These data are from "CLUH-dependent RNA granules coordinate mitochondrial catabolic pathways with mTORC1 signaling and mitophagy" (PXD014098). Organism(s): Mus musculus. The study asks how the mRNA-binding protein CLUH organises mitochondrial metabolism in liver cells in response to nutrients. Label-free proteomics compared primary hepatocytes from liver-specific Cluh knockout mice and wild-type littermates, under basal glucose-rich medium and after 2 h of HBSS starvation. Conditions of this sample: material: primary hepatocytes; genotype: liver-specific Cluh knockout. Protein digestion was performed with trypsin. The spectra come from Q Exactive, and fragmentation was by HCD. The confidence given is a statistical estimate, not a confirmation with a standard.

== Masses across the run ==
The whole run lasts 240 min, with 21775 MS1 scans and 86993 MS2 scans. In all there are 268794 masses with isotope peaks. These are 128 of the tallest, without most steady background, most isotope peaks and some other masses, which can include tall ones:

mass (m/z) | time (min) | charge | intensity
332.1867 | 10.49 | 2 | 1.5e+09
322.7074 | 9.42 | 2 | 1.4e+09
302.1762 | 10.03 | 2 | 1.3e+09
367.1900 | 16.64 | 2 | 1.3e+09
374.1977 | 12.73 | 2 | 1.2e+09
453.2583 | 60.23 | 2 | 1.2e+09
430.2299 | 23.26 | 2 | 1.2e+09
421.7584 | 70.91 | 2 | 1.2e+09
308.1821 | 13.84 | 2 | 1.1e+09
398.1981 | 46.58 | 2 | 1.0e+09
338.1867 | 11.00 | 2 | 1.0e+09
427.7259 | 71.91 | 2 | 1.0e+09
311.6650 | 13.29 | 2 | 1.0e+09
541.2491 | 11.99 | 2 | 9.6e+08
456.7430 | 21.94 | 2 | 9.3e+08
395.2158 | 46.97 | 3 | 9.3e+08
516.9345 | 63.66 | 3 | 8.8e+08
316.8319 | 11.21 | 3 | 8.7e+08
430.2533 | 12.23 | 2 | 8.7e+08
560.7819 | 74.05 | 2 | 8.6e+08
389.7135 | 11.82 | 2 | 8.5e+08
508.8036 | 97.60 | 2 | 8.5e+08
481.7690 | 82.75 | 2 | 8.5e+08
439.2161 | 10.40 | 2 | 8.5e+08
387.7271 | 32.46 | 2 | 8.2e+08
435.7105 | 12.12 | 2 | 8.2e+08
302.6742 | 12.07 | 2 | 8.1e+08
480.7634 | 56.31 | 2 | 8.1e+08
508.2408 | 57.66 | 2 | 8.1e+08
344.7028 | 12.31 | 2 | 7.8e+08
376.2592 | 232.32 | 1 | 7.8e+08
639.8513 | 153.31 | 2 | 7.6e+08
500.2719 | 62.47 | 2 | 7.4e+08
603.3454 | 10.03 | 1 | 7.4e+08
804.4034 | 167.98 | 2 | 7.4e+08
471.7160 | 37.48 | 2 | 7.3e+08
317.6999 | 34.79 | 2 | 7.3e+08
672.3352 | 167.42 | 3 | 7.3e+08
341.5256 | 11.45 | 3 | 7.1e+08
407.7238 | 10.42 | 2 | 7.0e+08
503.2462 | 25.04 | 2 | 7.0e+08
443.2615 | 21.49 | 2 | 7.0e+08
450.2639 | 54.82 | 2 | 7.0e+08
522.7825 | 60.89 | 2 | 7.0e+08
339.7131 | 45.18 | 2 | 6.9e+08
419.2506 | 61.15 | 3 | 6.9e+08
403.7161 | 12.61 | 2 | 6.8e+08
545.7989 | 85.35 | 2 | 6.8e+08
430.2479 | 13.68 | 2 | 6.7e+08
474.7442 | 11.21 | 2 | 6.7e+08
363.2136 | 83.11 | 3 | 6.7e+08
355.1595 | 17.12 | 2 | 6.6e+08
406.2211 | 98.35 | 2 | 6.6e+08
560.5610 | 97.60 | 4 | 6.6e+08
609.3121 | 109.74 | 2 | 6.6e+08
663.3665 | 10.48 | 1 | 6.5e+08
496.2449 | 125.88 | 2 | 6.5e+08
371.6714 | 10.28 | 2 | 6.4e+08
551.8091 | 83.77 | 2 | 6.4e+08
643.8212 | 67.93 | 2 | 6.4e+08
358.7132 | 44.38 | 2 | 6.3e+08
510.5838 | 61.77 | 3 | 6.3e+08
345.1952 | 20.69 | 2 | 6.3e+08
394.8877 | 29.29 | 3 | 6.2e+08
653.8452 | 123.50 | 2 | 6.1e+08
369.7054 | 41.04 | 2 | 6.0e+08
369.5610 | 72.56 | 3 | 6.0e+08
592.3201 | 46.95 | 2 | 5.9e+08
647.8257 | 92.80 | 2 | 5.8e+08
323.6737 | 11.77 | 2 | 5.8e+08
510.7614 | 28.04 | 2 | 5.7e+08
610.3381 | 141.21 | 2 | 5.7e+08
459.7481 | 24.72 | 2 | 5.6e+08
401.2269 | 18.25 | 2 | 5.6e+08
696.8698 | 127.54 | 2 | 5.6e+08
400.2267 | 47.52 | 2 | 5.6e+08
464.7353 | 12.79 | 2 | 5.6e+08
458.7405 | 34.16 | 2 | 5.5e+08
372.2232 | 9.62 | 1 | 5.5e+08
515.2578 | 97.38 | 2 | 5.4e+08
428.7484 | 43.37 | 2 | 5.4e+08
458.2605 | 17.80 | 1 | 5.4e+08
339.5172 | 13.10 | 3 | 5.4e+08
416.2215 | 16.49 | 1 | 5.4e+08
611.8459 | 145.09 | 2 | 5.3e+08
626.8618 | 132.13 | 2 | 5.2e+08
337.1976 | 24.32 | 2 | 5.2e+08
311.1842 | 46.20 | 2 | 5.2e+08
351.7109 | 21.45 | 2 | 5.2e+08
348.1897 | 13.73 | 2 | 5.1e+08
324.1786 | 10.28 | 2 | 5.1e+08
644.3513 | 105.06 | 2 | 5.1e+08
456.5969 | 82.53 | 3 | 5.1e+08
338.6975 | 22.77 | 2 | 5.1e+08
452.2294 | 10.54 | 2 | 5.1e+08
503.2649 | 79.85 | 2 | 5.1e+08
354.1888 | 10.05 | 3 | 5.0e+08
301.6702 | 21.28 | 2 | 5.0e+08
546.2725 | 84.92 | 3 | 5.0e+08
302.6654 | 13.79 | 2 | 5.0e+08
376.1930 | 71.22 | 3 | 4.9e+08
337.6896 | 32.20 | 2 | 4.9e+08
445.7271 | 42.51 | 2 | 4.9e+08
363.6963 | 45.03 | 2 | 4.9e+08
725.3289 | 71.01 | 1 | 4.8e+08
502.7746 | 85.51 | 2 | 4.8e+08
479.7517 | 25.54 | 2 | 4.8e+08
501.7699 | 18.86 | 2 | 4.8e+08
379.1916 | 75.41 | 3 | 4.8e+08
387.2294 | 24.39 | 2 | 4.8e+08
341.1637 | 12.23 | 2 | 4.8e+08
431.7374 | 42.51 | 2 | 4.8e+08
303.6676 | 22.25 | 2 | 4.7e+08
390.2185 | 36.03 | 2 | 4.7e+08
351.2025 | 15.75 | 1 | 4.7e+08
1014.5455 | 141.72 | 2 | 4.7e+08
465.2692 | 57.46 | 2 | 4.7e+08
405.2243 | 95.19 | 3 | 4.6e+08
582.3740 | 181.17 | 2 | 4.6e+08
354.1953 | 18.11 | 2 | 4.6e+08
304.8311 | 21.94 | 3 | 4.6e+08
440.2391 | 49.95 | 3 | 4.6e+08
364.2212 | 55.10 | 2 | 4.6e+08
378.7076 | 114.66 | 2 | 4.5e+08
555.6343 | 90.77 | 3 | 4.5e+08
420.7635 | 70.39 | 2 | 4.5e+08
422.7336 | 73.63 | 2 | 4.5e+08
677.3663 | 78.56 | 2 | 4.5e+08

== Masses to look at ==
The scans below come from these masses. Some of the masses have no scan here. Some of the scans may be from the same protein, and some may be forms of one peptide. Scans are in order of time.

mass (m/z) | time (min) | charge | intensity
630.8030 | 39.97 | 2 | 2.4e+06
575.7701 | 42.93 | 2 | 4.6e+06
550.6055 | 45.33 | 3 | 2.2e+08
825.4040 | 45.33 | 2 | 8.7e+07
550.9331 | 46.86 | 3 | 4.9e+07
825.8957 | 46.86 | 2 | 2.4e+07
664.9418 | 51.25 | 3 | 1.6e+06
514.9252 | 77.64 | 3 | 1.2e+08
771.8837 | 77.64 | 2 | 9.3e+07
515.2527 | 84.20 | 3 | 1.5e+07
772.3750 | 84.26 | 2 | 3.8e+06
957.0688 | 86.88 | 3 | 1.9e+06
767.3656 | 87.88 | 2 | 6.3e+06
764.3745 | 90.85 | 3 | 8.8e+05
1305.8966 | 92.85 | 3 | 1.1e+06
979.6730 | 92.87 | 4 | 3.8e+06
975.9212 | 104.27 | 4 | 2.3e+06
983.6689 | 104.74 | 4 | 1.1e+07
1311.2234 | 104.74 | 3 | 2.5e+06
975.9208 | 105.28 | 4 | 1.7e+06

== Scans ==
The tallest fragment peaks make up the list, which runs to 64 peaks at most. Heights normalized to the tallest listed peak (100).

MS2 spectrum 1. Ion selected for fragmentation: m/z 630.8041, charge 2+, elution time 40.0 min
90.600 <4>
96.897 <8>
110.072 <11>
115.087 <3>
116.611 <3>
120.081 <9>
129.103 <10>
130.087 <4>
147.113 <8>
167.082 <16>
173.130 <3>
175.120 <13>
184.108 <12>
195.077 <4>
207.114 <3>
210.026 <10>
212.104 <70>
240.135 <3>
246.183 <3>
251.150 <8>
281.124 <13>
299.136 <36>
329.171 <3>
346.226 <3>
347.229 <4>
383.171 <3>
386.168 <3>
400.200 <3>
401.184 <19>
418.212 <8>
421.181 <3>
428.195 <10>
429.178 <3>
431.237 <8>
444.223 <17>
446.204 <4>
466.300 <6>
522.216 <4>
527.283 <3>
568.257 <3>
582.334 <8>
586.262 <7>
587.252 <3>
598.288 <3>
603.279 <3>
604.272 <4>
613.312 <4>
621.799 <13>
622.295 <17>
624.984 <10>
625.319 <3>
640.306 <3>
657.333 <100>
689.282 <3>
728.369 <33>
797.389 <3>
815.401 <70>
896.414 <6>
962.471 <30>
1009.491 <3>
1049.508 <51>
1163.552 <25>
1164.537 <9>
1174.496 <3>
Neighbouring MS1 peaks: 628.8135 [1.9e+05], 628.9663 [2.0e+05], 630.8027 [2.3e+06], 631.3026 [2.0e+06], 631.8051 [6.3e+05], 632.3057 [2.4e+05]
Plausible peptides:
- PNSFSAPEQQR	99%
Protein: Catalase (Cat, P24270)
Explained peaks: 175.120 -> y1 +R; 431.237 -> y3 +QQ; 657.333 -> y5 +PE; 329.171 -> y5 2+; 728.369 -> y6 +A; 815.401 -> y7 +S; 962.471 -> y8 +F; 1049.508 -> y9 +S; 1163.552 -> y10 +N; 212.104 -> b2 +PN; 299.136 -> b3 +S; 446.204 -> b4 +F; 604.272 -> b6 +SA; 640.306 -> y5-NH3; 797.389 -> y7-H2O; 195.077 -> b2-NH3; 281.124 -> b3-H2O; 428.195 -> b4-H2O; 429.178 -> b4-NH3; 586.262 -> b6-H2O; 587.252 -> b6-NH3; 184.108 -> a2; 418.212 -> a4; 621.799 -> precursor-H2O 2+; 622.295 -> precursor-NH3 2+; 386.168 -> EQQ internal; 120.081 -> immonium F

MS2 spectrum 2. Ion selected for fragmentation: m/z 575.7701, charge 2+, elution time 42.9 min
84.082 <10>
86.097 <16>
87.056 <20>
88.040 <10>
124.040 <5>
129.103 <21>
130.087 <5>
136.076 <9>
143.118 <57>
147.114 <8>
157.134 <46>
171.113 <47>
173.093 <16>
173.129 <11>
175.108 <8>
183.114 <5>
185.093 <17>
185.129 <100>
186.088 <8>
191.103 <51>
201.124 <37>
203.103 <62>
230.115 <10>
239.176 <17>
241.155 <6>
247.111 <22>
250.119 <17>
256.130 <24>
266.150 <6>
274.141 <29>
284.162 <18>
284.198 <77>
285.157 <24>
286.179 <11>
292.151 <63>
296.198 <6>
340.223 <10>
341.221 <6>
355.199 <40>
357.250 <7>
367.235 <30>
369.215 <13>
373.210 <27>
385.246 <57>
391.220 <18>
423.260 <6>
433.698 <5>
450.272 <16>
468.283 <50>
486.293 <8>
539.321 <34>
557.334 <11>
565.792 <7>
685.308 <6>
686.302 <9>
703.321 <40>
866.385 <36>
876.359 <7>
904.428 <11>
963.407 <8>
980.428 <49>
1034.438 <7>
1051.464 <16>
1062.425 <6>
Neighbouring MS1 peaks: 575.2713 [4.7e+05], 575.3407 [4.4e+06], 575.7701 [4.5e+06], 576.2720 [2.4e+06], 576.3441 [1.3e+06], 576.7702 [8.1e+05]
Plausible peptides:
- VANYQRDGPM	99%
Protein: Catalase (Cat, P24270)
Explained peaks: 247.111 -> y2 +PM; 703.321 -> y6; 866.385 -> y7 +Y; 433.698 -> y7 2+; 980.428 -> y8 +N; 1051.464 -> y9 +A; 171.113 -> b2 +VA; 285.157 -> b3 +N; 904.428 -> b8; 685.308 -> y6-H2O; 963.407 -> y8-NH3; 1034.438 -> y9-NH3; 143.118 -> a2; 87.056 -> immonium N; 88.040 -> immonium D; 136.076 -> immonium Y

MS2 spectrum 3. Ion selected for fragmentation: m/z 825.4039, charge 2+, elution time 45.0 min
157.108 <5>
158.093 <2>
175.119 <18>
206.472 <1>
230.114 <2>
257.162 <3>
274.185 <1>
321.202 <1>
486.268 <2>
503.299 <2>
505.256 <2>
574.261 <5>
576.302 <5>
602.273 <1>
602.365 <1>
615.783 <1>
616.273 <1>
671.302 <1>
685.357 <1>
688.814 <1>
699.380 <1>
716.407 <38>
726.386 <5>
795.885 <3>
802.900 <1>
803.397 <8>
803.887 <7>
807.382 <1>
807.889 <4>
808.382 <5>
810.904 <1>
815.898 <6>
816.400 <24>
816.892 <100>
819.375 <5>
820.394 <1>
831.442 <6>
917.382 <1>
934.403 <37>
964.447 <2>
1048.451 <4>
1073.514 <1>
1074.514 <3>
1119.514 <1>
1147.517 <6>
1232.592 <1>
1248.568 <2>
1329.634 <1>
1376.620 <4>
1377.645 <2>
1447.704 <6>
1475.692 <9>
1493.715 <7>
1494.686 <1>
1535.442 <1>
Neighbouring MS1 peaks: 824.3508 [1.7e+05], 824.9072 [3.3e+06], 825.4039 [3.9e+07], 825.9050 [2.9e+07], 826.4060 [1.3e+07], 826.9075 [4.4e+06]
Plausible peptides:
- RFNSANEDNVTQVR	99%
Protein: Catalase (Cat, P24270)
Explained peaks: 175.119 -> y1 +R; 274.185 -> y2 +V; 503.299 -> y4 +TQ; 602.365 -> y5 +V; 716.407 -> y6 +N; 831.442 -> y7 +D; 1074.514 -> y9 +NE; 1232.592 -> y11 +SA; 1493.715 -> y13 +FN; 505.256 -> b4; 819.375 -> b7 +ANE; 934.403 -> b8 +D; 1048.451 -> b9 +N; 1147.517 -> b10 +V; 574.261 -> b10 2+; 1248.568 -> b11 +T; 1376.620 -> b12 +Q; 688.814 -> b12 2+; 1475.692 -> b13 +V; 157.108 -> y1-H2O; 158.093 -> y1-NH3; 257.162 -> y2-NH3; 486.268 -> y4-NH3; 699.380 -> y6-NH3; 917.382 -> b8-NH3; 615.783 -> b11-H2O 2+; 616.273 -> b11-NH3 2+; 1119.514 -> a10; 1447.704 -> a13; 816.400 -> precursor-H2O 2+; 816.892 -> precursor-NH3 2+; 230.114 -> TQ internal

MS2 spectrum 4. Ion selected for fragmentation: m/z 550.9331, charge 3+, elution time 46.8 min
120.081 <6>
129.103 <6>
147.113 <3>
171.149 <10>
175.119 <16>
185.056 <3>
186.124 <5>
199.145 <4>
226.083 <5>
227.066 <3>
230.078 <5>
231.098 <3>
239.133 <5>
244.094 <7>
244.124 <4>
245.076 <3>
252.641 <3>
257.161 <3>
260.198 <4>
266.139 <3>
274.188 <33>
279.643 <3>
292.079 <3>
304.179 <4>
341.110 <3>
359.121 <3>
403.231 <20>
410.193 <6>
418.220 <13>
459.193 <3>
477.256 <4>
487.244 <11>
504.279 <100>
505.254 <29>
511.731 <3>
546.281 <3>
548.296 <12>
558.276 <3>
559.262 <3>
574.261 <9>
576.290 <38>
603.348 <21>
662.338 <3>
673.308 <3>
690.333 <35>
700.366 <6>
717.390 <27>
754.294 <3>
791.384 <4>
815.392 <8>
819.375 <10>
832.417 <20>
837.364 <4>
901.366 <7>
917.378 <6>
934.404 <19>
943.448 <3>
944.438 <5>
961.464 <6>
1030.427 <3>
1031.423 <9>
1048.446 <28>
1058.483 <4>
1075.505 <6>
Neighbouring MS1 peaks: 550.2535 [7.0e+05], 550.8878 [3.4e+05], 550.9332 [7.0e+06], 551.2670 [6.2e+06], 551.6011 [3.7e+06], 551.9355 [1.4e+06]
Compared with scan 3, this peptide measures about 0.98 Da heavier. The peaks in common include scan 3's b4, b7, b8, b9, b10 2+, y1 and y2. Moved by the same mass: scan 3's y4 to 504.279, y5 to 603.348, y6 to 717.390, y7 to 832.417, y9 to 1075.505.
Plausible peptides:
- RFNSANEDNVTQ[Deamidated]VR	99%
Protein: Catalase (Cat, P24270)
Explained peaks: 175.119 -> y1 +R; 274.188 -> y2 +V; 403.231 -> y3 +Q[Deamidated]; 504.279 -> y4 +T; 252.641 -> y4 2+; 603.348 -> y5 +V; 717.390 -> y6 +N; 832.417 -> y7 +D; 961.464 -> y8 +E; 1075.505 -> y9 +N; 304.179 -> b2 +RF; 418.220 -> b3 +N; 505.254 -> b4 +S; 576.290 -> b5 +A; 690.333 -> b6 +N; 819.375 -> b7 +E; 410.193 -> b7 2+; 934.404 -> b8 +D; 1048.446 -> b9 +N; 574.261 -> b10 2+ +V; 257.161 -> y2-NH3; 700.366 -> y6-NH3; 815.392 -> y7-NH3; 943.448 -> y8-H2O; 944.438 -> y8-NH3; 1058.483 -> y9-NH3; 487.244 -> b4-H2O; 244.124 -> b4-H2O 2+; 558.276 -> b5-H2O; 559.262 -> b5-NH3; 279.643 -> b5-H2O 2+; 673.308 -> b6-NH3; 917.378 -> b8-NH3; 459.193 -> b8-NH3 2+; 1030.427 -> b9-H2O; 1031.423 -> b9-NH3; 477.256 -> a4; 548.296 -> a5; 662.338 -> a6; 791.384 -> a7; 226.083 -> NE-H2O internal; 227.066 -> ED-H2O internal; 230.078 -> DN internal; 231.098 -> TQ[Deamidated] internal; 244.094 -> NE internal; 245.076 -> ED internal; 341.110 -> NED-H2O internal; 359.121 -> NED internal; 120.081 -> immonium F

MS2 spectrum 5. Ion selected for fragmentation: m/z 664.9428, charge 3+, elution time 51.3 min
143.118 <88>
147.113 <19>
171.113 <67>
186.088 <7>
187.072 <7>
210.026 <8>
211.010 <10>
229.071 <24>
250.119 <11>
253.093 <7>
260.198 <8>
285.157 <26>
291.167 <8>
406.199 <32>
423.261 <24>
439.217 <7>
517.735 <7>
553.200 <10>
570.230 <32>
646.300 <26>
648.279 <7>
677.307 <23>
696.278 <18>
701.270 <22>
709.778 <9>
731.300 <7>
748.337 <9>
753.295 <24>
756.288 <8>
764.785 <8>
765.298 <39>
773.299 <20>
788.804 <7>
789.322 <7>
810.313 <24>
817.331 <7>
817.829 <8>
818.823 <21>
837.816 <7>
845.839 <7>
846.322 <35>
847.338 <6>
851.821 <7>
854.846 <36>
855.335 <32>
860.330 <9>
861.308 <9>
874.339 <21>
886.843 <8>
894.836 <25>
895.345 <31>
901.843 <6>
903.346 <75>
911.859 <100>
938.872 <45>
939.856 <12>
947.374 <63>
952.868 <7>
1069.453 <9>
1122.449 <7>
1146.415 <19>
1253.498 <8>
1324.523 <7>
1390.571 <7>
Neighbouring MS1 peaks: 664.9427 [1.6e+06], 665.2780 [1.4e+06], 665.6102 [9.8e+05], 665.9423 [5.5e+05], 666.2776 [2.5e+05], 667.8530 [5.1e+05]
Relative to scan 2, the neutral mass is about 842.28 Da heavier. Shared peaks include that scan's b2 and b3. Shifted by that mass, divided by the ion's charge: that scan's y7 2+ to 854.846 (y14 2+ here).
Plausible peptides:
- VANYQRDGPMC[Carbamidomethyl]MHDNQG	99%
Protein: Catalase (Cat, P24270)
Explained peaks: 570.230 -> y5; 701.270 -> y6 +M; 861.308 -> y7 +C[Carbamidomethyl]; 1146.415 -> y10 +GPM; 773.299 -> y13 2+ +QRD; 854.846 -> y14 2+ +Y; 911.859 -> y15 2+ +N; 947.374 -> y16 2+ +A; 171.113 -> b2 +VA; 285.157 -> b3 +N; 186.088 -> y2-H2O; 187.072 -> y2-NH3; 553.200 -> y5-NH3; 764.785 -> y13-NH3 2+; 845.839 -> y14-H2O 2+; 846.322 -> y14-NH3 2+; 903.346 -> y15-NH3 2+; 938.872 -> y16-NH3 2+; 143.118 -> a2; 253.093 -> HD internal

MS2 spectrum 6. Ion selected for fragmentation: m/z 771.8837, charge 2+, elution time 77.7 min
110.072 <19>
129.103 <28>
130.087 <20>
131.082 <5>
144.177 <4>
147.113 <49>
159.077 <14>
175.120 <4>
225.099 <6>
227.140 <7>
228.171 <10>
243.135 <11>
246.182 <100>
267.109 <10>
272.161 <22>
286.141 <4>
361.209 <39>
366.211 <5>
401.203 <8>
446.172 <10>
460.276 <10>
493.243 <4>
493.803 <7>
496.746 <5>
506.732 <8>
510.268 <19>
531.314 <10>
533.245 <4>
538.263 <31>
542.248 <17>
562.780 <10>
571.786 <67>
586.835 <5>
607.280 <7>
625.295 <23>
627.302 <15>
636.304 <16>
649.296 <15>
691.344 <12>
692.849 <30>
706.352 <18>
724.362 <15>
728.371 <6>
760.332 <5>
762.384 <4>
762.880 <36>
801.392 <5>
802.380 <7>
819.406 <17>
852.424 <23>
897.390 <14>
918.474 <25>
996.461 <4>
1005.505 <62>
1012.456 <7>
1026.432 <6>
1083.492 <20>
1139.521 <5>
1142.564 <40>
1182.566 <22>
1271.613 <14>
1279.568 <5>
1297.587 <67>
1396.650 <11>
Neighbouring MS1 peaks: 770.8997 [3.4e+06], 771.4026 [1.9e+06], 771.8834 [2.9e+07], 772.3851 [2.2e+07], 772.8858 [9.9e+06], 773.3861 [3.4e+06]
Plausible peptides:
- SALEHSVQC[Carbamidomethyl]AVDVK	99%
Protein: Catalase (Cat, P24270)
Explained peaks: 147.113 -> y1 +K; 246.182 -> y2 +V; 361.209 -> y3 +D; 460.276 -> y4 +V; 531.314 -> y5 +A; 691.344 -> y6 +C[Carbamidomethyl]; 819.406 -> y7 +Q; 918.474 -> y8 +V; 1005.505 -> y9 +S; 1142.564 -> y10 +H; 571.786 -> y10 2+; 1271.613 -> y11 +E; 636.304 -> y11 2+; 692.849 -> y12 2+ +L; 728.371 -> y13 2+ +A; 159.077 -> b2 +SA; 272.161 -> b3 +L; 401.203 -> b4 +E; 538.263 -> b5 +H; 625.295 -> b6 +S; 724.362 -> b7 +V; 852.424 -> b8 +Q; 1012.456 -> b9 +C[Carbamidomethyl]; 506.732 -> b9 2+; 1083.492 -> b10 +A; 542.248 -> b10 2+; 1182.566 -> b11 +V; 1297.587 -> b12 +D; 649.296 -> b12 2+; 1396.650 -> b13 +V; 129.103 -> y1-H2O; 130.087 -> y1-NH3; 228.171 -> y2-H2O; 801.392 -> y7-H2O; 802.380 -> y7-NH3; 562.780 -> y10-H2O 2+; 627.302 -> y11-H2O 2+; 607.280 -> b6-H2O; 706.352 -> b7-H2O; 533.245 -> b10-H2O 2+; 1279.568 -> b12-H2O; 131.082 -> a2; 510.268 -> a5; 762.880 -> precursor-H2O 2+; 225.099 -> HS internal; 243.135 -> LE internal; 267.109 -> EH internal; 286.141 -> AVD internal; 446.172 -> C[Carbamidomethyl]AVD internal; 110.072 -> immonium H

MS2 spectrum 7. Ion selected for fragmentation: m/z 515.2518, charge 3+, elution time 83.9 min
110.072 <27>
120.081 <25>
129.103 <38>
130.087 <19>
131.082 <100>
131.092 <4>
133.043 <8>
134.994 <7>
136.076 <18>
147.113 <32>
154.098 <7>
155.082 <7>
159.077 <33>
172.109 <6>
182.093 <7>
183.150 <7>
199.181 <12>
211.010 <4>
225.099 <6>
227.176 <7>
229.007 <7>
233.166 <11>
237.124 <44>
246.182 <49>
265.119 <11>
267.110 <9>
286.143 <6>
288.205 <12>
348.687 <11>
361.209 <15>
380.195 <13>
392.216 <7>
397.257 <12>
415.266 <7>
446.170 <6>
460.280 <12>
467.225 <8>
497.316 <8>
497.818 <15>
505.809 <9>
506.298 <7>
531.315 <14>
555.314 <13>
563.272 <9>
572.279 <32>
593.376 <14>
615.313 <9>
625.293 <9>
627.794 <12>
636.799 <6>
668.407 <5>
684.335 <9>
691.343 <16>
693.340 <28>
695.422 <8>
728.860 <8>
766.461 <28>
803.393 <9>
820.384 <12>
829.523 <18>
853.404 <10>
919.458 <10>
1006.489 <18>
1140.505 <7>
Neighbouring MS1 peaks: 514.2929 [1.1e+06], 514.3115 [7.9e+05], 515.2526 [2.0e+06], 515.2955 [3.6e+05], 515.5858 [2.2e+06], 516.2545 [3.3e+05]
Against scan 6, the neutral mass is about 0.98 Da heavier. The peaks in common include that scan's b2, b6, y1, y2, y3, y4, y5 and y6. Moved by the same mass, divided by the ion's charge: scan 6's b8 to 853.404, y7 to 820.384, y8 to 919.458, y9 to 1006.489, y10 2+ to 572.279.
Plausible peptides:
- SALEHSVQ[Deamidated]C[Carbamidomethyl]AVDVK	99%
Protein: Catalase (Cat, P24270)
Explained peaks: 147.113 -> y1 +K; 246.182 -> y2 +V; 361.209 -> y3 +D; 460.280 -> y4 +V; 531.315 -> y5 +A; 691.343 -> y6 +C[Carbamidomethyl]; 820.384 -> y7 +Q[Deamidated]; 919.458 -> y8 +V; 1006.489 -> y9 +S; 572.279 -> y10 2+ +H; 636.799 -> y11 2+ +E; 693.340 -> y12 2+ +L; 728.860 -> y13 2+ +A; 159.077 -> b2 +SA; 625.293 -> b6; 853.404 -> b8 +VQ[Deamidated]; 129.103 -> y1-H2O; 130.087 -> y1-NH3; 563.272 -> y10-H2O 2+; 627.794 -> y11-H2O 2+; 684.335 -> y12-H2O 2+; 131.082 -> a2; 225.099 -> HS internal; 267.110 -> EH internal; 380.195 -> LEH internal; 446.170 -> C[Carbamidomethyl]AVD internal; 467.225 -> LEHS internal; 110.072 -> immonium H; 133.043 -> immonium C(cam); 131.092 -> y1-NH3 13C

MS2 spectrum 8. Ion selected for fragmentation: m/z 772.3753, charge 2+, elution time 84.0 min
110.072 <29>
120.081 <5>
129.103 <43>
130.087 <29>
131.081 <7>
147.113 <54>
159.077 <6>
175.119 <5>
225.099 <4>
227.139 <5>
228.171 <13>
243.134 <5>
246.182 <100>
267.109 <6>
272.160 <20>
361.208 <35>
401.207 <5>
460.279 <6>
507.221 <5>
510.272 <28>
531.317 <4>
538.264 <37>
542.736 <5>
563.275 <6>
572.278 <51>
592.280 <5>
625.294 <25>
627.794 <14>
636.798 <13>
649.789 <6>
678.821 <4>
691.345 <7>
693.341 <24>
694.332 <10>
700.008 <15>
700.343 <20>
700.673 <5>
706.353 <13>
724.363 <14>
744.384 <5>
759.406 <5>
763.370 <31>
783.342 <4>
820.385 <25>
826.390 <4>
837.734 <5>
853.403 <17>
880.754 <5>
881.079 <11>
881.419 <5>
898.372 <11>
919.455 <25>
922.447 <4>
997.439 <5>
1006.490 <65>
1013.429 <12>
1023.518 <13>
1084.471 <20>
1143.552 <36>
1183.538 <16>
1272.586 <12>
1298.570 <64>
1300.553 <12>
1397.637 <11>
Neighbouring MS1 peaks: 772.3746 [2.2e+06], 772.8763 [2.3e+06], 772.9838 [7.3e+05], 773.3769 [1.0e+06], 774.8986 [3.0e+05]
Same neutral mass as scan 7, at another charge and at about the same time. Shared peaks include that scan's y5, y6, y7, y8, y9, y10 2+, y11 2+ and y12 2+.
Plausible peptides:
- SALEHSVQ[Deamidated]C[Carbamidomethyl]AVDVK	99%
Protein: Catalase (Cat, P24270)
Explained peaks: 147.113 -> y1 +K; 246.182 -> y2 +V; 361.208 -> y3 +D; 460.279 -> y4 +V; 531.317 -> y5 +A; 691.345 -> y6 +C[Carbamidomethyl]; 820.385 -> y7 +Q[Deamidated]; 919.455 -> y8 +V; 1006.490 -> y9 +S; 1143.552 -> y10 +H; 572.278 -> y10 2+; 1272.586 -> y11 +E; 636.798 -> y11 2+; 693.341 -> y12 2+ +L; 159.077 -> b2 +SA; 272.160 -> b3 +L; 401.207 -> b4 +E; 538.264 -> b5 +H; 625.294 -> b6 +S; 724.363 -> b7 +V; 853.403 -> b8 +Q[Deamidated]; 1013.429 -> b9 +C[Carbamidomethyl]; 507.221 -> b9 2+; 1084.471 -> b10 +A; 542.736 -> b10 2+; 1183.538 -> b11 +V; 592.280 -> b11 2+; 1298.570 -> b12 +D; 649.789 -> b12 2+; 1397.637 -> b13 +V; 129.103 -> y1-H2O; 130.087 -> y1-NH3; 228.171 -> y2-H2O; 563.275 -> y10-H2O 2+; 627.794 -> y11-H2O 2+; 706.353 -> b7-H2O; 131.081 -> a2; 763.370 -> precursor-H2O 2+; 225.099 -> HS internal; 243.134 -> LE internal; 267.109 -> EH internal; 110.072 -> immonium H

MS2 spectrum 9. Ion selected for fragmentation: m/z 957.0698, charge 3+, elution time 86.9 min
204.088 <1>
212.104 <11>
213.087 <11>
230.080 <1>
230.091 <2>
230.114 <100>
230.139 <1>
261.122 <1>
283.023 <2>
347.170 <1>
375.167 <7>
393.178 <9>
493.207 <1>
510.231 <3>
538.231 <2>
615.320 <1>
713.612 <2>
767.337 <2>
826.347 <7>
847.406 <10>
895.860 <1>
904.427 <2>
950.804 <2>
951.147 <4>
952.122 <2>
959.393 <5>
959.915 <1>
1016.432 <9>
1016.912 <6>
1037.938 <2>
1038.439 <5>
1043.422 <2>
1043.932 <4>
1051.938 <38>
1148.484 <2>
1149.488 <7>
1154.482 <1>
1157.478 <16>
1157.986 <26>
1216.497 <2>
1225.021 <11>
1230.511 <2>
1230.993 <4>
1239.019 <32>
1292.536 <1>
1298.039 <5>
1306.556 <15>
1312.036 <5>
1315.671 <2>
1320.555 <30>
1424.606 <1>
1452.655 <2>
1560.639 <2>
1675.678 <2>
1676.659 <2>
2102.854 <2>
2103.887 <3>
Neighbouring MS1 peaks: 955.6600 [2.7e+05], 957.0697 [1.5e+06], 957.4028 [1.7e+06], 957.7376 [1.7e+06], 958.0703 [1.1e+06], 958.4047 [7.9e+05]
Plausible peptides:
- VANYQRDGPMC[Carbamidomethyl]MHDNQGGAPNYYPN	90%
Protein: Catalase (Cat, P24270)
Explained peaks: 230.114 -> y2 +PN; 393.178 -> y3 +Y; 767.337 -> y6 +PNY; 847.406 -> b7; 904.427 -> b8 +G; 1292.536 -> b11 +PMC[Carbamidomethyl]; 1560.639 -> b13 +MH; 1675.678 -> b14 +D; 959.393 -> b16 2+ +NQ; 1016.432 -> b18 2+ +GG; 2102.854 -> b19 +A; 1051.938 -> b19 2+; 1157.478 -> b21 2+ +PN; 1239.019 -> b22 2+ +Y; 1320.555 -> b23 2+ +Y; 212.104 -> y2-H2O; 213.087 -> y2-NH3; 375.167 -> y3-H2O; 538.231 -> y4-H2O; 1043.422 -> b19-NH3 2+; 1148.484 -> b21-H2O 2+; 1230.511 -> b22-NH3 2+; 1312.036 -> b23-NH3 2+; 261.122 -> YP internal; 1043.932 -> b19-NH3 2+ 13C; 1157.986 -> b21 2+ 13C

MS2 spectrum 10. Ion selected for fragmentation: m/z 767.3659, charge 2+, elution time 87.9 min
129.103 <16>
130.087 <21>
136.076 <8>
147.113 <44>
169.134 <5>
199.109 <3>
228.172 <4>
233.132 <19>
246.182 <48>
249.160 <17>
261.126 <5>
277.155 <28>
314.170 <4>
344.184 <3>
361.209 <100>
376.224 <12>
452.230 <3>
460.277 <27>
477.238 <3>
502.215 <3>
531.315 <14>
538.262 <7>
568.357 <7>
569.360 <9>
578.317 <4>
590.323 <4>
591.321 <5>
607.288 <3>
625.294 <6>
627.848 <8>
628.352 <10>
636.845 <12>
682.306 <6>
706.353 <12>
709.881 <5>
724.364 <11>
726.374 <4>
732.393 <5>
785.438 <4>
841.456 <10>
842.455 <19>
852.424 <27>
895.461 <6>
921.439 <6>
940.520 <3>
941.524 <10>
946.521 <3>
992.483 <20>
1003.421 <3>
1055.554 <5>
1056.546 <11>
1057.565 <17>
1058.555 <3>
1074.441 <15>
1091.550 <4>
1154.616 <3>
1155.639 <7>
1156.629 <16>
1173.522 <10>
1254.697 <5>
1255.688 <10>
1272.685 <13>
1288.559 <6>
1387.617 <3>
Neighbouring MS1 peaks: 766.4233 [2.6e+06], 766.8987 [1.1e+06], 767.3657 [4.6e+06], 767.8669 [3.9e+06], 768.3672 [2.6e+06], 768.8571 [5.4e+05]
Compared with scan 6, the neutral mass is about 9.04 Da lighter. Recurring here: scan 6's b6, b7, b8, y1, y2, y3, y4 and y5. Shifted by that mass, divided by the ion's charge: that scan's b9 to 1003.421, b9 2+ to 502.215, b11 to 1173.522, b12 to 1288.559, b13 to 1387.617.
Plausible peptides:
- SALEHSVQC[Trioxidation]AVDVK	90%
Protein: Catalase (Cat, P24270)
Explained peaks: 147.113 -> y1 +K; 246.182 -> y2 +V; 361.209 -> y3 +D; 460.277 -> y4 +V; 531.315 -> y5 +A; 682.306 -> y6 +C[Trioxidation]; 538.262 -> b5; 625.294 -> b6 +S; 724.364 -> b7 +V; 852.424 -> b8 +Q; 1003.421 -> b9 +C[Trioxidation]; 502.215 -> b9 2+; 1173.522 -> b11 +AV; 1288.559 -> b12 +D; 1387.617 -> b13 +V; 129.103 -> y1-H2O; 130.087 -> y1-NH3; 228.172 -> y2-H2O; 344.184 -> y3-NH3; 607.288 -> b6-H2O; 706.353 -> b7-H2O; 314.170 -> ALE internal

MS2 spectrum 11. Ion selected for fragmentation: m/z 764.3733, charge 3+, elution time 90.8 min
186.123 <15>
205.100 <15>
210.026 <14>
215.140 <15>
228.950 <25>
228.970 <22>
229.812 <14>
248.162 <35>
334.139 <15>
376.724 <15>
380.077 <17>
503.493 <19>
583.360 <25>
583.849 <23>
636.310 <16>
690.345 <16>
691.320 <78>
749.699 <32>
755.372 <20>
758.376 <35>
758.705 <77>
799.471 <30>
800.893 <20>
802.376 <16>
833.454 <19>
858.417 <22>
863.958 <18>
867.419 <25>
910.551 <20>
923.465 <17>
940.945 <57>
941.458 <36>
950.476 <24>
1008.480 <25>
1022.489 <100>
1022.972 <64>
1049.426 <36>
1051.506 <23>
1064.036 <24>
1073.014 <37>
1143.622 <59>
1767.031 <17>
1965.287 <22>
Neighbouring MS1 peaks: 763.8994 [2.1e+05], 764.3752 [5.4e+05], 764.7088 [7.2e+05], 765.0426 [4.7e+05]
Plausible peptides:
- RFNSAN[Deamidated]EDNVTQVRTFYTK	80%
- something unlisted	20%
Protein: Catalase (Cat, P24270), if the peptide is right
Explained peaks: 248.162 -> y2 +TK; 1143.622 -> y9; 800.893 -> y13 2+; 858.417 -> y14 2+ +N[Deamidated]; 691.320 -> b6; 1049.426 -> b9 +EDN; 867.419 -> b15 2+; 940.945 -> b16 2+ +F; 1022.489 -> b17 2+ +Y; 1073.014 -> b18 2+ +T; 758.376 -> precursor-H2O 3+; 758.705 -> precursor-NH3 3+

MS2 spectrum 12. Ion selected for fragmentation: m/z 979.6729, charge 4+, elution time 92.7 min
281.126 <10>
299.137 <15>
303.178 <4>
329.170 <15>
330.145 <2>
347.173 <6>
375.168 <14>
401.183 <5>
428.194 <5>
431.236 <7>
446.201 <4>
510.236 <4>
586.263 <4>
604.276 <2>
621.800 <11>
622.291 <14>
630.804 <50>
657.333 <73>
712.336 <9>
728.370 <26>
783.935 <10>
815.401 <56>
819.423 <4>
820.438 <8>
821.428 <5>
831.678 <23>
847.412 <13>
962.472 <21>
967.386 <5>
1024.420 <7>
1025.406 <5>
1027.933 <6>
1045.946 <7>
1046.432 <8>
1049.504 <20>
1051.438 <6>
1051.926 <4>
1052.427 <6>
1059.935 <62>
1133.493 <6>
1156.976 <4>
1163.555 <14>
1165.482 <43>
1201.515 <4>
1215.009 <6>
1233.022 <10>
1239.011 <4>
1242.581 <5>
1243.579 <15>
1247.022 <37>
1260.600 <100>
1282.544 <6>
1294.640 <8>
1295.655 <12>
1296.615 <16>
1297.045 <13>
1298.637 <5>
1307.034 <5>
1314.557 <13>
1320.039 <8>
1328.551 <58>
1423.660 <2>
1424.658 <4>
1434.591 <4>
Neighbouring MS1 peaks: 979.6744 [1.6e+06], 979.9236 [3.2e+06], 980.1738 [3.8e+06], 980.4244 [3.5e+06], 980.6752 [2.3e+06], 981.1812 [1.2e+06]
Compared with scan 1, the neutral mass is about 2655.07 Da heavier. The peaks in common include scan 1's y3, y5, y5 2+, y6, y7, y8, y9 and y10.
Plausible peptides:
- VANYQRDGPM[Oxidation]C[Carbamidomethyl]MHDNQGGAPNYYPNSFSAPEQQR	50%
- VANYQRDGPMC[Carbamidomethyl]M[Oxidation]HDNQGGAPNYYPNSFSAPEQQR	40%
The peaks do not settle the modification site.
Protein: Catalase (Cat, P24270)
Explained peaks (top candidate): 303.178 -> y2 +QR; 431.236 -> y3 +Q; 657.333 -> y5 +PE; 329.170 -> y5 2+; 728.370 -> y6 +A; 815.401 -> y7 +S; 962.472 -> y8 +F; 1049.504 -> y9 +S; 1163.555 -> y10 +N; 1260.600 -> y11 +P; 630.804 -> y11 2+; 1423.660 -> y12 +Y; 712.336 -> y12 2+; 847.412 -> b7; 967.386 -> b16 2+; 1024.420 -> b18 2+ +GG; 1059.935 -> b19 2+ +A; 1165.482 -> b21 2+ +PN; 1247.022 -> b22 2+ +Y; 831.678 -> b22 3+; 1328.551 -> b23 2+ +Y; 1242.581 -> y11-H2O; 1243.579 -> y11-NH3; 621.800 -> y11-H2O 2+; 622.291 -> y11-NH3 2+; 1156.976 -> b21-NH3 2+; 1320.039 -> b23-NH3 2+; 281.126 -> PNS-H2O internal; 299.137 -> PNS internal; 375.168 -> PNY internal; 604.276 -> PNSFSA internal

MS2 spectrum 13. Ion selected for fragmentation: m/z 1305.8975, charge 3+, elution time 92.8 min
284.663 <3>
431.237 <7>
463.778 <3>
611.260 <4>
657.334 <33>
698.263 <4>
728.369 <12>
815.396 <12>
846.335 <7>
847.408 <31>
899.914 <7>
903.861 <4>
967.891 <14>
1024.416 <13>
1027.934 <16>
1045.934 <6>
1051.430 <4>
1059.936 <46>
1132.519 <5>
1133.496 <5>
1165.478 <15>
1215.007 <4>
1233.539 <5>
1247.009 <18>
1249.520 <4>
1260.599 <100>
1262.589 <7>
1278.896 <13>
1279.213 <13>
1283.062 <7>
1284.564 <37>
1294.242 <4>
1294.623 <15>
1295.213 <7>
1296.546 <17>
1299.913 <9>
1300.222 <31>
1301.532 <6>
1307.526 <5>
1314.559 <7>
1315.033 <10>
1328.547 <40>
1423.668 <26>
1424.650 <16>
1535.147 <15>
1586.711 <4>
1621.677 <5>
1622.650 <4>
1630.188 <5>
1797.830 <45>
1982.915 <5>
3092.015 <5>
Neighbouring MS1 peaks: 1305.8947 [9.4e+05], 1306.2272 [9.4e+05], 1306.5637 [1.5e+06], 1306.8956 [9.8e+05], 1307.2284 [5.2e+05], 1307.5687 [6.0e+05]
Against scan 1, this peptide measures about 2655.08 Da heavier. Shared peaks include scan 1's y3, y5, y6 and y7.
Plausible peptides:
- VANYQRDGPMC[Carbamidomethyl]M[Oxidation]HDNQGGAPNYYPNSFSAPEQQR	80%
- VANYQRDGPM[Oxidation]C[Carbamidomethyl]MHDNQGGAPNYYPNSFSAPEQQR	5%
The peaks do not settle the modification site.
Protein: Catalase (Cat, P24270)
Explained peaks (top candidate): 431.237 -> y3 +QQR; 657.334 -> y5 +PE; 728.369 -> y6 +A; 815.396 -> y7 +S; 1260.599 -> y11; 1423.668 -> y12 +Y; 1586.711 -> y13 +Y; 1797.830 -> y15 +PN; 1982.915 -> y18 +GGA; 1535.147 -> y27 2+; 847.408 -> b7; 1132.519 -> b10 +GPM; 846.335 -> b14 2+; 1024.416 -> b18 2+; 1059.936 -> b19 2+ +A; 1165.478 -> b21 2+ +PN; 1247.009 -> b22 2+ +Y; 1328.547 -> b23 2+ +Y; 1630.188 -> b29 2+; 1051.430 -> b19-NH3 2+; 1621.677 -> b29-NH3 2+; 1284.564 -> precursor-CH4SO 3+; 1299.913 -> precursor-H2O 3+; 1300.222 -> precursor-NH3 3+

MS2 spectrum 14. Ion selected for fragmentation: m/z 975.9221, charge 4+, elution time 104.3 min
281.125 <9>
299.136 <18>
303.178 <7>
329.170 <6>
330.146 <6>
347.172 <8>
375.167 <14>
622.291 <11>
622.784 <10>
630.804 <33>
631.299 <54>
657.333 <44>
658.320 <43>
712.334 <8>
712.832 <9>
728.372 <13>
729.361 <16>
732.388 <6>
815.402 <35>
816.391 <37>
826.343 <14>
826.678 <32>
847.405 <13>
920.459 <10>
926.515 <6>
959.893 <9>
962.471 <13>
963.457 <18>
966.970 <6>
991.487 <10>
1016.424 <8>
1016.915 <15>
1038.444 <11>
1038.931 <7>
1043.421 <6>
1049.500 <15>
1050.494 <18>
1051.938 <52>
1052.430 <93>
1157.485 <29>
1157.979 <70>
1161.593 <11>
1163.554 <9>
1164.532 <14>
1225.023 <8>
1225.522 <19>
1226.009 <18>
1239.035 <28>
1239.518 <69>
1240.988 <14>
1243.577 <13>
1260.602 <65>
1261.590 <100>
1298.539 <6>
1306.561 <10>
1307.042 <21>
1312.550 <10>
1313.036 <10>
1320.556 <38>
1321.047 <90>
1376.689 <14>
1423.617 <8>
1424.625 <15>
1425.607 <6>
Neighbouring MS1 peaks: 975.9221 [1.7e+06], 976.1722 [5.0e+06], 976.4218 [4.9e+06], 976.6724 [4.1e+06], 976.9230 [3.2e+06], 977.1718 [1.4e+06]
Plausible peptides:
- VANYQRDGPMC[Carbamidomethyl]MHDN[Deamidated]QGGAPNYYPNSFSAPEQQR	40%
- VANYQRDGPMC[Carbamidomethyl]MHDNQ[Deamidated]GGAPNYYPNSFSAPEQQR	40%
- something unlisted	20%
The peaks do not settle the modification site.
Protein: Catalase (Cat, P24270), if the peptide is right
Explained peaks (top candidate): 303.178 -> y2 +QR; 657.333 -> y5 +PEQ; 329.170 -> y5 2+; 728.372 -> y6 +A; 815.402 -> y7 +S; 962.471 -> y8 +F; 1049.500 -> y9 +S; 1163.554 -> y10 +N; 1260.602 -> y11 +P; 630.804 -> y11 2+; 712.334 -> y12 2+ +Y; 963.457 -> y17 2+; 732.388 -> b6; 847.405 -> b7 +D; 1423.617 -> b12; 959.893 -> b16 2+; 1016.915 -> b18 2+ +GG; 1052.430 -> b19 2+ +A; 1157.979 -> b21 2+ +PN; 1239.518 -> b22 2+ +Y; 826.678 -> b22 3+; 1321.047 -> b23 2+ +Y; 1157.485 -> b31 3+; 1243.577 -> y11-NH3; 622.291 -> y11-NH3 2+; 1043.421 -> b19-H2O 2+; 281.125 -> PNS-H2O internal; 299.136 -> PNS internal; 375.167 -> PNY internal; 712.832 -> y12 2+ 13C

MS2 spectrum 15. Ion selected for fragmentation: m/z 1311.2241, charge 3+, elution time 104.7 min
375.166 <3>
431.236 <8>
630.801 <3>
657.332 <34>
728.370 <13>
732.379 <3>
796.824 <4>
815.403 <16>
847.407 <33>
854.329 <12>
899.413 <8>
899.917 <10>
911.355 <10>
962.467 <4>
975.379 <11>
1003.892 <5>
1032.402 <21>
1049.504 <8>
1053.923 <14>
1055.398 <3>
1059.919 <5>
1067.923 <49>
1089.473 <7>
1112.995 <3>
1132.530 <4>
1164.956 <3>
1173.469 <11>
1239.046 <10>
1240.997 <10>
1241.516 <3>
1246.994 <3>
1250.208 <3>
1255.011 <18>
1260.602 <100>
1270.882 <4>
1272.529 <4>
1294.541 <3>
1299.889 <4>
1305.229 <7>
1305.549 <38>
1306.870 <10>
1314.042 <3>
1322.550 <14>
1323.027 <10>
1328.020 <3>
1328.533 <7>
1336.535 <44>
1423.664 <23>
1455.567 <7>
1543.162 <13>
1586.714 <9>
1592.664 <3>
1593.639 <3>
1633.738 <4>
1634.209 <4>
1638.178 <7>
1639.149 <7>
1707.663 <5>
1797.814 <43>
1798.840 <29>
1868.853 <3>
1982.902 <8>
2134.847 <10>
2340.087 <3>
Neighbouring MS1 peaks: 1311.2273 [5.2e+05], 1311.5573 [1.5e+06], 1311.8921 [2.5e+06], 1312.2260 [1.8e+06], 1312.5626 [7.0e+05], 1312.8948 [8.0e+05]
Relative to scan 1, the neutral mass is about 2671.06 Da heavier. The peaks in common include that scan's y3, y5, y6, y7, y8 and y9.
Plausible peptides:
- VANYQRDGPM[Oxidation]C[Carbamidomethyl]M[Oxidation]HDNQGGAPNYYPNSFSAPEQQR	99%
Protein: Catalase (Cat, P24270)
Explained peaks: 431.236 -> y3 +QQR; 657.332 -> y5 +PE; 728.370 -> y6 +A; 815.403 -> y7 +S; 962.467 -> y8 +F; 1049.504 -> y9 +S; 1260.602 -> y11 +PN; 630.801 -> y11 2+; 1423.664 -> y12 +Y; 1586.714 -> y13 +Y; 1797.814 -> y15 +PN; 899.413 -> y15 2+; 1868.853 -> y16 +A; 1982.902 -> y18 +GG; 1112.995 -> y20 2+ +NQ; 1239.046 -> y22 2+ +HD; 1543.162 -> y27 2+; 732.379 -> b6; 847.407 -> b7 +D; 1455.567 -> b12; 1592.664 -> b13 +H; 796.824 -> b13 2+; 1707.663 -> b14 +D; 854.329 -> b14 2+; 911.355 -> b15 2+ +N; 975.379 -> b16 2+ +Q; 1003.892 -> b17 2+ +G; 1032.402 -> b18 2+ +G; 2134.847 -> b19 +A; 1067.923 -> b19 2+; 1173.469 -> b21 2+ +PN; 1255.011 -> b22 2+ +Y; 1336.535 -> b23 2+ +Y; 1638.178 -> b29 2+; 1164.956 -> b21-NH3 2+; 1328.020 -> b23-NH3 2+; 1593.639 -> b28-H2O 2+; 1305.229 -> precursor-H2O 3+; 1305.549 -> precursor-NH3 3+; 375.166 -> PNY internal; 899.917 -> y15 2+ 13C; 1328.533 -> b23-NH3 2+ 13C

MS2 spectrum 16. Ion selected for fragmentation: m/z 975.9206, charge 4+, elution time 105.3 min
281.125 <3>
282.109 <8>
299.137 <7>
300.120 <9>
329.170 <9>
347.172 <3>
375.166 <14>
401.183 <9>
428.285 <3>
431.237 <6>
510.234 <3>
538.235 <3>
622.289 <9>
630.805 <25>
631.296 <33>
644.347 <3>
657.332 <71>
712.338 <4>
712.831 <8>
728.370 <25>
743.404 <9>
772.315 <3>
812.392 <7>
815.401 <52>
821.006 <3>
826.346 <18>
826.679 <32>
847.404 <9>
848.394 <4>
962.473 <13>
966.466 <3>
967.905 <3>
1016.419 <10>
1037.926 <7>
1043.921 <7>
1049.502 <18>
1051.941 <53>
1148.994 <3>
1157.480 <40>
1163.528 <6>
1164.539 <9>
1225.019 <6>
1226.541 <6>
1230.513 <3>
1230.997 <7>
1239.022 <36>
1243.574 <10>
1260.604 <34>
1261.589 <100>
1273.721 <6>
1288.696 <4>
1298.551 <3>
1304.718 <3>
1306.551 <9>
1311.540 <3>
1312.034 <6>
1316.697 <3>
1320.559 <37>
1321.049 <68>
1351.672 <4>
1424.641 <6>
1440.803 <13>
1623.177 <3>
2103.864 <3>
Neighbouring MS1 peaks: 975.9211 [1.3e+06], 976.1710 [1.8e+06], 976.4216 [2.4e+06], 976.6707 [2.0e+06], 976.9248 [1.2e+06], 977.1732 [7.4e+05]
Compared with scan 15, the neutral mass is about 31.00 Da lighter. Recurring here: that scan's b7, y3, y5, y6, y7, y8 and y9.
Plausible peptides:
- VANYQRDGPMC[Carbamidomethyl]MHDNQGGAPNYYPN[Deamidated]SFSAPEQQR	90%
Protein: Catalase (Cat, P24270)
Explained peaks: 431.237 -> y3 +QQR; 657.332 -> y5 +PE; 329.170 -> y5 2+; 728.370 -> y6 +A; 815.401 -> y7 +S; 962.473 -> y8 +F; 1049.502 -> y9 +S; 1164.539 -> y10 +N[Deamidated]; 1261.589 -> y11 +P; 631.296 -> y11 2+; 1424.641 -> y12 +Y; 712.831 -> y12 2+; 847.404 -> b7; 1016.419 -> b18 2+; 1051.941 -> b19 2+ +A; 1157.480 -> b21 2+ +PN; 1239.022 -> b22 2+ +Y; 826.346 -> b22 3+; 1320.559 -> b23 2+ +Y; 1243.574 -> y11-H2O; 622.289 -> y11-H2O 2+; 772.315 -> b13-NH3 2+; 1230.513 -> b22-NH3 2+; 1311.540 -> b23-H2O 2+; 1312.034 -> b23-NH3 2+; 282.109 -> PN[Deamidated]S-H2O internal; 300.120 -> PN[Deamidated]S internal; 375.166 -> PNY internal; 538.235 -> PNYY internal; 826.679 -> b22 3+ 13C

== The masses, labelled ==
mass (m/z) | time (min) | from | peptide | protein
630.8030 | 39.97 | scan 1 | PNSFSAPEQQR | Cat
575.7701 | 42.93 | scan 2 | VANYQRDGPM | Cat
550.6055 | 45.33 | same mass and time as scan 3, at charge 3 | RFNSANEDNVTQVR | Cat
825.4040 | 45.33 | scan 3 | RFNSANEDNVTQVR | Cat
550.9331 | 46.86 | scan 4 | RFNSANEDNVTQ[Deamidated]VR | Cat
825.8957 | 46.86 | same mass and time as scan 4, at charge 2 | RFNSANEDNVTQ[Deamidated]VR | Cat
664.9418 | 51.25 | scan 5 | VANYQRDGPMC[Carbamidomethyl]MHDNQG | Cat
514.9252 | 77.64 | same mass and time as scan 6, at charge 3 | SALEHSVQC[Carbamidomethyl]AVDVK | Cat
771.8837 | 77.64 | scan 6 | SALEHSVQC[Carbamidomethyl]AVDVK | Cat
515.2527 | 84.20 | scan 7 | SALEHSVQ[Deamidated]C[Carbamidomethyl]AVDVK | Cat
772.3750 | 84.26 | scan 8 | SALEHSVQ[Deamidated]C[Carbamidomethyl]AVDVK | Cat
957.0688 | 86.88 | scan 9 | VANYQRDGPMC[Carbamidomethyl]MHDNQGGAPNYYPN | Cat
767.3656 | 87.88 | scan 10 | SALEHSVQC[Trioxidation]AVDVK | Cat
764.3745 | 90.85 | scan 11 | RFNSAN[Deamidated]EDNVTQVRTFYTK (uncertain) | Cat, if the peptide is right
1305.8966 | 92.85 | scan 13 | VANYQRDGPMC[Carbamidomethyl]M[Oxidation]HDNQGGAPNYYPNSFSAPEQQR (site uncertain) | Cat
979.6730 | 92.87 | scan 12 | VANYQRDGPM[Oxidation]C[Carbamidomethyl]MHDNQGGAPNYYPNSFSAPEQQR (site uncertain) | Cat
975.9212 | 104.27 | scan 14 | VANYQRDGPMC[Carbamidomethyl]MHDN[Deamidated]QGGAPNYYPNSFSAPEQQR (only a guess) | Cat, if the peptide is right
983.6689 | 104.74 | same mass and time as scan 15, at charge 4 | VANYQRDGPM[Oxidation]C[Carbamidomethyl]M[Oxidation]HDNQGGAPNYYPNSFSAPEQQR | Cat
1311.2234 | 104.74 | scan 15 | VANYQRDGPM[Oxidation]C[Carbamidomethyl]M[Oxidation]HDNQGGAPNYYPNSFSAPEQQR | Cat
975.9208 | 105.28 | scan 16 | VANYQRDGPMC[Carbamidomethyl]MHDNQGGAPNYYPN[Deamidated]SFSAPEQQR | Cat

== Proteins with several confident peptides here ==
- Scans 1, 2, 3, 4, 5, 6, 7, 8, 9, 10, 12, 13, 15 and 16: 7 peptides of Catalase (Cat, P24270). These scans cover residues 383-444 of its 527 residues. Scans 11 and 14 may belong here too.